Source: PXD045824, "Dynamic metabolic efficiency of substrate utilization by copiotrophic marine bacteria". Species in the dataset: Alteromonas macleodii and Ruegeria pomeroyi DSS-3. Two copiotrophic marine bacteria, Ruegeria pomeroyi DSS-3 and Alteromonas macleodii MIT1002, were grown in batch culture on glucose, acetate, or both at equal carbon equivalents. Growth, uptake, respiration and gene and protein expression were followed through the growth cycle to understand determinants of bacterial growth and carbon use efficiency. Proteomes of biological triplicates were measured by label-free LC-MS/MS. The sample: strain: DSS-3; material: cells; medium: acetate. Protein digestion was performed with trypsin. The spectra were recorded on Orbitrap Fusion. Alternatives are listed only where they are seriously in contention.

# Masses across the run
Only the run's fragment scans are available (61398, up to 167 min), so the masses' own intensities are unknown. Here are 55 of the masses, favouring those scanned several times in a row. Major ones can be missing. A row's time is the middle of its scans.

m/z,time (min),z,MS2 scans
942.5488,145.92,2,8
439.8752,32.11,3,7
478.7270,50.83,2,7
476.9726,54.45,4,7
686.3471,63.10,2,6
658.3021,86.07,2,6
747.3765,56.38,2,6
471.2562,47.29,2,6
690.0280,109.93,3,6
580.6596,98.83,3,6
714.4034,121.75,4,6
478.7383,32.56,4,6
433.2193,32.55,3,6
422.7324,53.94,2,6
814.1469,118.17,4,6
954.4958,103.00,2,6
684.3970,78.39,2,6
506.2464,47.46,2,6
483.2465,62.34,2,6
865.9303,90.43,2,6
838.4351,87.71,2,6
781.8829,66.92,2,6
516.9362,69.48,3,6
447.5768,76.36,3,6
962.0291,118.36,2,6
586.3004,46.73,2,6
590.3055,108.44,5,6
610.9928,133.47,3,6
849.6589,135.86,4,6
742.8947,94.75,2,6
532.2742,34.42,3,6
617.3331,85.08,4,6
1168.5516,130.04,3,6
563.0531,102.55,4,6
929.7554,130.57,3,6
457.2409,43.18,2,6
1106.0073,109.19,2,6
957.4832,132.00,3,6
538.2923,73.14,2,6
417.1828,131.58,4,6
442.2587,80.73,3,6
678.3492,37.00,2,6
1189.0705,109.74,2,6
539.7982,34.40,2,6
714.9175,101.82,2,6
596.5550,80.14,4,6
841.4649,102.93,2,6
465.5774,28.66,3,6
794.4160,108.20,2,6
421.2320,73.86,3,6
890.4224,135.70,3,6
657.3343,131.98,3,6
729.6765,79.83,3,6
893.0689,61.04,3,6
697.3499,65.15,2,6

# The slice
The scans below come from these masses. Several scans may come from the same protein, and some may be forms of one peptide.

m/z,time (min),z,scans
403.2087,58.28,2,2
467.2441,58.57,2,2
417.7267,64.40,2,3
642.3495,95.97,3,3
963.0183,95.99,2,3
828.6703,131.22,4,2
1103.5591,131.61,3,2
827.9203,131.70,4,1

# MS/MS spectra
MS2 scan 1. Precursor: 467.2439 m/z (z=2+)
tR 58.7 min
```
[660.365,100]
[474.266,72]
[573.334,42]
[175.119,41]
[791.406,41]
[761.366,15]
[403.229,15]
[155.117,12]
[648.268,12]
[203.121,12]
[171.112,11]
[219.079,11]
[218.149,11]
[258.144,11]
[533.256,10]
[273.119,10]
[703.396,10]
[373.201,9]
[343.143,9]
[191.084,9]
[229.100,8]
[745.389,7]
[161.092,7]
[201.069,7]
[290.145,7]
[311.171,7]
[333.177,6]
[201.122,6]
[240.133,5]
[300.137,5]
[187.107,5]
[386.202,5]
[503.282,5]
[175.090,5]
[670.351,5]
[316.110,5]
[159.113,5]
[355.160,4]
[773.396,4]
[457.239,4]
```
Interpreted peaks: 175.12 -> y1, 290.15 -> y2, 403.23 -> y3, 474.27 -> y4, 573.33 -> y5, 660.37 -> y6, 791.41 -> y7, 273.12 -> y2-NH3, 386.20 -> y3-NH3, 457.24 -> y4-NH3, 773.40 -> y7-H2O, 343.14 -> b4-H2O, 159.11 -> internal-SV-CO, 171.11 -> internal-VA, 187.11 -> internal-SV, 191.08 -> internal-MS-CO, 201.07 -> internal-MS-H2O, 219.08 -> internal-MS, 240.13 -> internal-SVA-H2O, 258.14 -> internal-SVA
Top candidate: AAMSVAIDR, probability 99%

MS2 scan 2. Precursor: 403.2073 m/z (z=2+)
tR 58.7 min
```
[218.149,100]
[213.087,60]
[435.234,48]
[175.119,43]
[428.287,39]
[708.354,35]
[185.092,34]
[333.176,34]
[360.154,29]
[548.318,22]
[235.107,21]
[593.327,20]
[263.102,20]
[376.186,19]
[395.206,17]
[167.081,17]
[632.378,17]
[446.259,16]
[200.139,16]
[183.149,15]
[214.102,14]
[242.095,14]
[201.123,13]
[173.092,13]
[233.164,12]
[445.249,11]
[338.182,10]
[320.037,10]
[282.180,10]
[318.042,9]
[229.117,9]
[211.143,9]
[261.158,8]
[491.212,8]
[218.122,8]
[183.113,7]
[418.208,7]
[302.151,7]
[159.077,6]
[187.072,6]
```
Interpreted peaks: 218.15 -> y2, 333.18 -> y3, 446.26 -> y4, 593.33 -> y5, 708.35 -> y6, 213.09 -> b2, 360.15 -> b3, 200.14 -> y2-H2O, 201.12 -> y2-NH3, 185.09 -> a2, 159.08 -> internal-DA-CO, 187.07 -> internal-DA, 229.12 -> internal-ID, 233.16 -> internal-FI-CO, 235.11 -> internal-DF-CO, 261.16 -> internal-FI, 263.10 -> internal-DF, 376.19 -> internal-DFI, 491.21 -> internal-DFID
Top candidate: PDFIDAK, probability 98%

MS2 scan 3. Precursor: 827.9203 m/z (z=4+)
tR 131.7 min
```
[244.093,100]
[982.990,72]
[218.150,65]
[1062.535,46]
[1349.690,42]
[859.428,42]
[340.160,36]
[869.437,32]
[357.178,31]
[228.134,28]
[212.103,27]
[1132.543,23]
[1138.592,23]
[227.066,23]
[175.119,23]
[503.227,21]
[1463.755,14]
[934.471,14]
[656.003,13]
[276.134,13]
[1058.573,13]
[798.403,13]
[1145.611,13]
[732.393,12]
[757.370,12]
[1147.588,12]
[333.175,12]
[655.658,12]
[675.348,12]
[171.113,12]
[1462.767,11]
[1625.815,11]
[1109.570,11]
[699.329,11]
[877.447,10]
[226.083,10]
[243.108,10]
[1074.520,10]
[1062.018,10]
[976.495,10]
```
Interpreted peaks: 218.15 -> y2, 333.18 -> y3, 1058.57 -> y9, 1145.61 -> y10, 1349.69 -> y12, 675.35 -> y12++, 1462.77 -> y13, 1625.82 -> y14, 877.45 -> y15++, 934.47 -> y16++, 982.99 -> y17++, 655.66 -> y17+++, 1062.02 -> y19++, 244.09 -> b2, 357.18 -> b3, 699.33 -> b6, 798.40 -> b7, 869.44 -> b8, 1109.57 -> y20-H2O++, 1138.59 -> y21-NH3++, 226.08 -> b2-H2O, 227.07 -> b2-NH3, 171.11 -> internal-VA, 212.10 -> internal-PN, 228.13 -> internal-LN, 243.11 -> internal-NQ, 276.13 -> internal-AFG, 340.16 -> internal-PNQ, 503.23 -> internal-PNQY
Top candidate: DQLNEVVAFGLGTPNQYIGFSPRPDFIDAK, probability 99%

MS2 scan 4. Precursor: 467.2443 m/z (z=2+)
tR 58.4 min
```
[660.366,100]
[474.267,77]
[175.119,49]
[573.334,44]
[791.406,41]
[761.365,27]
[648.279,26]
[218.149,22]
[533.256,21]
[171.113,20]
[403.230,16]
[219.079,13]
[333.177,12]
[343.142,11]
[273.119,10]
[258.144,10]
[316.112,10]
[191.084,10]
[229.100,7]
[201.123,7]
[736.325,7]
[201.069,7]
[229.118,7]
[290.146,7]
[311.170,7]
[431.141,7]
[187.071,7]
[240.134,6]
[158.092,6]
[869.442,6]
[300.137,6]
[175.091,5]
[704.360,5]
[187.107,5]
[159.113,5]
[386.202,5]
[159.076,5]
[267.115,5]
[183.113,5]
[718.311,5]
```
Same precursor as scan 1 and at about the same time. The peaks in common include scan 1's y1, y2, y3, y4, y5, y6 and y7.
Interpreted peaks: 175.12 -> y1, 290.15 -> y2, 403.23 -> y3, 474.27 -> y4, 573.33 -> y5, 660.37 -> y6, 791.41 -> y7, 158.09 -> y1-NH3, 273.12 -> y2-NH3, 386.20 -> y3-NH3, 343.14 -> b4-H2O, 159.11 -> internal-SV-CO, 171.11 -> internal-VA, 187.11 -> internal-SV, 191.08 -> internal-MS-CO, 201.07 -> internal-MS-H2O, 201.12 -> internal-ID-CO, 219.08 -> internal-MS, 229.12 -> internal-ID, 240.13 -> internal-SVA-H2O, 258.14 -> internal-SVA
Top candidate: AAMSVAIDR, probability 99%

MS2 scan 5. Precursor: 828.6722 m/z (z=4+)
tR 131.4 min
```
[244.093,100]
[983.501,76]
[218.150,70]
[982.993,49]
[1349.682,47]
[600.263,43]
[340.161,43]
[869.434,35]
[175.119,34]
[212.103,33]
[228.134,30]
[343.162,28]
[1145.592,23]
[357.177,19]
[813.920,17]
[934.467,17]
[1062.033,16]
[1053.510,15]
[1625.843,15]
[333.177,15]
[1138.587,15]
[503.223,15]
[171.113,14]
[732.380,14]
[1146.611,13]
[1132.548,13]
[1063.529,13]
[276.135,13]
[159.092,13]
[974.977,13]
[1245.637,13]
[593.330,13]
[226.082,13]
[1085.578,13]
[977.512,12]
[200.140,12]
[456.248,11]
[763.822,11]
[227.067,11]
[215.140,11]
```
Interpreted peaks: 218.15 -> y2, 333.18 -> y3, 593.33 -> y5, 1145.59 -> y10, 1349.68 -> y12, 1625.84 -> y14, 934.47 -> y16++, 982.99 -> y17++, 1062.03 -> y19++, 244.09 -> b2, 357.18 -> b3, 600.26 -> b5, 869.43 -> b8, 200.14 -> y2-H2O, 1053.51 -> y19-NH3++, 226.08 -> b2-H2O, 227.07 -> b2-NH3, 171.11 -> internal-VA, 212.10 -> internal-PN, 228.13 -> internal-LN, 276.14 -> internal-AFG, 340.16 -> internal-PNQ, 343.16 -> internal-NEV, 456.25 -> internal-LNEV, 503.22 -> internal-PNQY, 983.50 -> y17++ isotope
Top candidate: DQLNEVVAFGLGTPNQYIGFSPRPDFIDAK isolated at M+3, probability 90%

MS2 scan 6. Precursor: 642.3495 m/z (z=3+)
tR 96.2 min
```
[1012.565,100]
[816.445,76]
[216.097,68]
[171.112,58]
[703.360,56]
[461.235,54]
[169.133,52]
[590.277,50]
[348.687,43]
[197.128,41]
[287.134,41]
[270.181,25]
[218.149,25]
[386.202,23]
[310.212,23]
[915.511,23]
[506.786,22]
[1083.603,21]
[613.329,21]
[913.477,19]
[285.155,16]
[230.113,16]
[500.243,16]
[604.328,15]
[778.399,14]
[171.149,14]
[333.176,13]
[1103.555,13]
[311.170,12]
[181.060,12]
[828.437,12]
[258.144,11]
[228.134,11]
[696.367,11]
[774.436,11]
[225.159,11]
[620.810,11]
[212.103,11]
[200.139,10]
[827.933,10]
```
Interpreted peaks: 461.24 -> y4, 590.28 -> y5, 703.36 -> y6, 816.45 -> y7, 915.51 -> y8, 1012.57 -> y9, 506.79 -> y9++, 1083.60 -> y10, 216.10 -> b2, 287.13 -> b3, 386.20 -> b4, 500.24 -> b5, 613.33 -> b6, 913.48 -> b9, 258.14 -> y2-H2O, 696.37 -> b7-H2O, 169.13 -> internal-PV-CO, 197.13 -> internal-PV, 200.14 -> internal-NL-CO, 212.10 -> internal-TQ-H2O, 228.13 -> internal-NL, 230.11 -> internal-TQ, 285.16 -> internal-AVN, 310.21 -> internal-PVL
Top candidate: SQAVNLTQAPVLLEGQEK, probability 99%
Probably mixed in: VAVVLTTHDVDGLSALDAK [z=3] - 171.11 -> b2, 218.15 -> y2, 270.18 -> b3, 333.18 -> y3, 604.33 -> y6, 774.44 -> y8, 1103.56 -> y11

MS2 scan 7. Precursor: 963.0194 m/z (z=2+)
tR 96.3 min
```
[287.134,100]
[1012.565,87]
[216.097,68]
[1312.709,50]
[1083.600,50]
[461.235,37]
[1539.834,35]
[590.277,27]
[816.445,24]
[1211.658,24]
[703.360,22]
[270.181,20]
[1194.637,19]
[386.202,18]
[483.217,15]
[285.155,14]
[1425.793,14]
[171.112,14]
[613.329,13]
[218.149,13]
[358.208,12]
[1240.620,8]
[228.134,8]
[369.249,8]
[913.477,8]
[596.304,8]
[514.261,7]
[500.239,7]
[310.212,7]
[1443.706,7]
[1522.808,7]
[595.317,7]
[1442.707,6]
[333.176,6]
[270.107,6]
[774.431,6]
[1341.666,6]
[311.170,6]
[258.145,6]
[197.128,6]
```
Same neutral mass as scan 6, in a different charge state and at about the same time. Shared peaks include that scan's b6, b9, y4, y5, y6, y7, y9 and y10.
Interpreted peaks: 461.24 -> y4, 590.28 -> y5, 703.36 -> y6, 816.45 -> y7, 1012.57 -> y9, 1083.60 -> y10, 1211.66 -> y11, 1312.71 -> y12, 1425.79 -> y13, 1539.83 -> y14, 216.10 -> b2, 287.13 -> b3, 386.20 -> b4, 613.33 -> b6, 913.48 -> b9, 258.15 -> y2-H2O, 1194.64 -> y11-NH3, 1522.81 -> y14-NH3, 270.11 -> b3-NH3, 483.22 -> b5-NH3, 595.32 -> b6-H2O, 596.30 -> b6-NH3, 358.21 -> a4, 171.11 -> internal-AV, 197.13 -> internal-PV, 228.13 -> internal-NL, 285.16 -> internal-AVN, 310.21 -> internal-PVL
Top candidate: SQAVNLTQAPVLLEGQEK, probability 99%

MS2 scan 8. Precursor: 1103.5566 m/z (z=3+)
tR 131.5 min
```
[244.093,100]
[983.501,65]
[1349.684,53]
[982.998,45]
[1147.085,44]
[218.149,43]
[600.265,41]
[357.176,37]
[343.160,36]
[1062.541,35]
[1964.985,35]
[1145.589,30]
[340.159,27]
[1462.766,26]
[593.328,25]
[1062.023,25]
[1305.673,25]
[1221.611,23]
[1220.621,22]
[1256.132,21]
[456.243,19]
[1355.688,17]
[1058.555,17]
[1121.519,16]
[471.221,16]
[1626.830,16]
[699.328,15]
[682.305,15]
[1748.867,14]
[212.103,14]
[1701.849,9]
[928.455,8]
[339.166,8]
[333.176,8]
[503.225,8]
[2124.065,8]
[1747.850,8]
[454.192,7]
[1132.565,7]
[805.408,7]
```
Same neutral mass as scan 3, in a different charge state and at about the same time. The peaks in common include that scan's y2, y3, y9, y10, y12, y13, y17++ and y19++.
Interpreted peaks: 218.15 -> y2, 333.18 -> y3, 593.33 -> y5, 805.41 -> y7, 1058.56 -> y9, 1145.59 -> y10, 1349.68 -> y12, 1462.77 -> y13, 1964.99 -> y17, 983.00 -> y17++, 1062.02 -> y19++, 1147.09 -> y21++, 1220.62 -> y22++, 1256.13 -> y23++, 1305.67 -> y24++, 244.09 -> b2, 357.18 -> b3, 471.22 -> b4, 600.27 -> b5, 699.33 -> b6, 339.17 -> b3-H2O, 454.19 -> b4-NH3, 682.31 -> b6-NH3, 212.10 -> internal-PN, 340.16 -> internal-PNQ, 343.16 -> internal-NEV, 456.24 -> internal-LNEV, 503.23 -> internal-PNQY, 983.50 -> y17++ isotope
Top candidate: DQLNEVVAFGLGTPNQYIGFSPRPDFIDAK, probability 99%

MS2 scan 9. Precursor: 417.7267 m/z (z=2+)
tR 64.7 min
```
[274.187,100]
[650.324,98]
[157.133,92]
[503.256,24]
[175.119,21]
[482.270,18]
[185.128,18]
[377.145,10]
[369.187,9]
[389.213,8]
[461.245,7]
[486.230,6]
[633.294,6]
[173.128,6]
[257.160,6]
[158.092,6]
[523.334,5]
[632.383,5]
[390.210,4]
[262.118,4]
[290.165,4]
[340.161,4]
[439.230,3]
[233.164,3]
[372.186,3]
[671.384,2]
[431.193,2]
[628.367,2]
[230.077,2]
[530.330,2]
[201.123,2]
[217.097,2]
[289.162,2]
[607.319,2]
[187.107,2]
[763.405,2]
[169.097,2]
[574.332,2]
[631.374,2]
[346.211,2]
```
Interpreted peaks: 175.12 -> y1, 274.19 -> y2, 389.21 -> y3, 503.26 -> y4, 650.32 -> y5, 763.41 -> y6, 185.13 -> b2, 158.09 -> y1-NH3, 257.16 -> y2-NH3, 372.19 -> y3-NH3, 486.23 -> y4-NH3, 633.29 -> y5-NH3, 157.13 -> a2, 230.08 -> internal-ND, 262.12 -> internal-FN, 377.15 -> internal-FND
Top candidate: AIFNDVR, probability 99%
Probably mixed in: RPDLPPIATGGR [z=3] - 289.16 -> y3, 369.19 -> b3, 390.21 -> y4, 461.25 -> y5, 482.27 -> b4, 574.33 -> y6, 671.38 -> y7

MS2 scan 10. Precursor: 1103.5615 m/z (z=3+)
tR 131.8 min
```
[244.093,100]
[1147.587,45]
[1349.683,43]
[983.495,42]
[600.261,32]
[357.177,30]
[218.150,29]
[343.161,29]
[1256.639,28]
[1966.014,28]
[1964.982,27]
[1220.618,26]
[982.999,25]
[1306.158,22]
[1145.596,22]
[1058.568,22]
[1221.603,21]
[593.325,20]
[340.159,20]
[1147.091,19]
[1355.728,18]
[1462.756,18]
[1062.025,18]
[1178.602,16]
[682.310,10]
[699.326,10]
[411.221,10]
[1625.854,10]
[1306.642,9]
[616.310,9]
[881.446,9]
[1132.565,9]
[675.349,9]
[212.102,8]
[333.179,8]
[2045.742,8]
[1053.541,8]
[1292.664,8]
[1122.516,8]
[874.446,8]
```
The same neutral mass as scan 3, at another charge and at about the same time. Recurring here: scan 3's y3, y9, y10, y12, y12++, y13, y17++ and y19++.
Interpreted peaks: 218.15 -> y2, 333.18 -> y3, 593.33 -> y5, 1058.57 -> y9, 1145.60 -> y10, 1292.66 -> y11, 1349.68 -> y12, 675.35 -> y12++, 1462.76 -> y13, 1625.85 -> y14, 1964.98 -> y17, 983.00 -> y17++, 1062.03 -> y19++, 1147.09 -> y21++, 1220.62 -> y22++, 244.09 -> b2, 357.18 -> b3, 600.26 -> b5, 699.33 -> b6, 682.31 -> b6-NH3, 212.10 -> internal-PN, 340.16 -> internal-PNQ, 343.16 -> internal-NEV, 616.31 -> internal-PNQYI, 983.50 -> y17++ isotope, 1147.59 -> y21++ isotope
Top candidate: DQLNEVVAFGLGTPNQYIGFSPRPDFIDAK, probability 99%

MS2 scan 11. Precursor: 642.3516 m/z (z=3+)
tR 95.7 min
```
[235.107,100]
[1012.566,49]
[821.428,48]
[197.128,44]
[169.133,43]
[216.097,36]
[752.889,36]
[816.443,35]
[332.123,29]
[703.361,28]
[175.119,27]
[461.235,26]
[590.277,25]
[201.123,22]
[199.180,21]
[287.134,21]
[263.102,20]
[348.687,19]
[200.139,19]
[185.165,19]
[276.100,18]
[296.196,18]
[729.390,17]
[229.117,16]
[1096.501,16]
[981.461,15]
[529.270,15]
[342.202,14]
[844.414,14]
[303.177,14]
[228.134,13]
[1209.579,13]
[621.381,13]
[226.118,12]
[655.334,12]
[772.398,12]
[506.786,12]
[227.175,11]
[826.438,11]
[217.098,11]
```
The same precursor as scan 6. Recurring here: that scan's b2, b3, y4, y5, y6, y7, y9 and y9++.
Interpreted peaks: 461.24 -> y4, 590.28 -> y5, 703.36 -> y6, 816.44 -> y7, 1012.57 -> y9, 506.79 -> y9++, 216.10 -> b2, 287.13 -> b3
Top candidate: SQAVNLTQAPVLLEGQEK, probability 90%
Probably mixed in: DFSAPVVLDHDLSPEQR [z=3] - 175.12 -> y1, 263.10 -> b2, 303.18 -> y2, 529.27 -> y4, 729.39 -> y6, 844.41 -> y7, 1096.50 -> y9, 1209.58 -> y10

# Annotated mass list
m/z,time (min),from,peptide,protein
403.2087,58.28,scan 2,PDFIDAK,"Oligopeptide ABC transporter, periplasmic oligopeptide-binding protein (Q5LVJ5)"
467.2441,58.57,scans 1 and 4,AAMSVAIDR,"Oligopeptide ABC transporter, periplasmic oligopeptide-binding protein (Q5LVJ5)"
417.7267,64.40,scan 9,AIFNDVR,"Oligopeptide ABC transporter, periplasmic oligopeptide-binding protein (Q5LVJ5)"
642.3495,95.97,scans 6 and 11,SQAVNLTQAPVLLEGQEK,"Oligopeptide ABC transporter, periplasmic oligopeptide-binding protein (Q5LVJ5)"
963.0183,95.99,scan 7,SQAVNLTQAPVLLEGQEK,"Oligopeptide ABC transporter, periplasmic oligopeptide-binding protein (Q5LVJ5)"
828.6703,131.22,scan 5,DQLNEVVAFGLGTPNQYIGFSPRPDFIDAK isolated at M+3,"Oligopeptide ABC transporter, periplasmic oligopeptide-binding protein (Q5LVJ5)"
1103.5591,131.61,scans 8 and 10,DQLNEVVAFGLGTPNQYIGFSPRPDFIDAK,"Oligopeptide ABC transporter, periplasmic oligopeptide-binding protein (Q5LVJ5)"
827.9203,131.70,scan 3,DQLNEVVAFGLGTPNQYIGFSPRPDFIDAK,"Oligopeptide ABC transporter, periplasmic oligopeptide-binding protein (Q5LVJ5)"

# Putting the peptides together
- Scans 1, 2, 3, 4, 5, 6, 7, 8, 9, 10 and 11: 5 peptides of Oligopeptide ABC transporter, periplasmic oligopeptide-binding protein (SPO0706, Q5LVJ5). These scans cover residues 362-379, 408-414 and 417-455 of its 679 residues.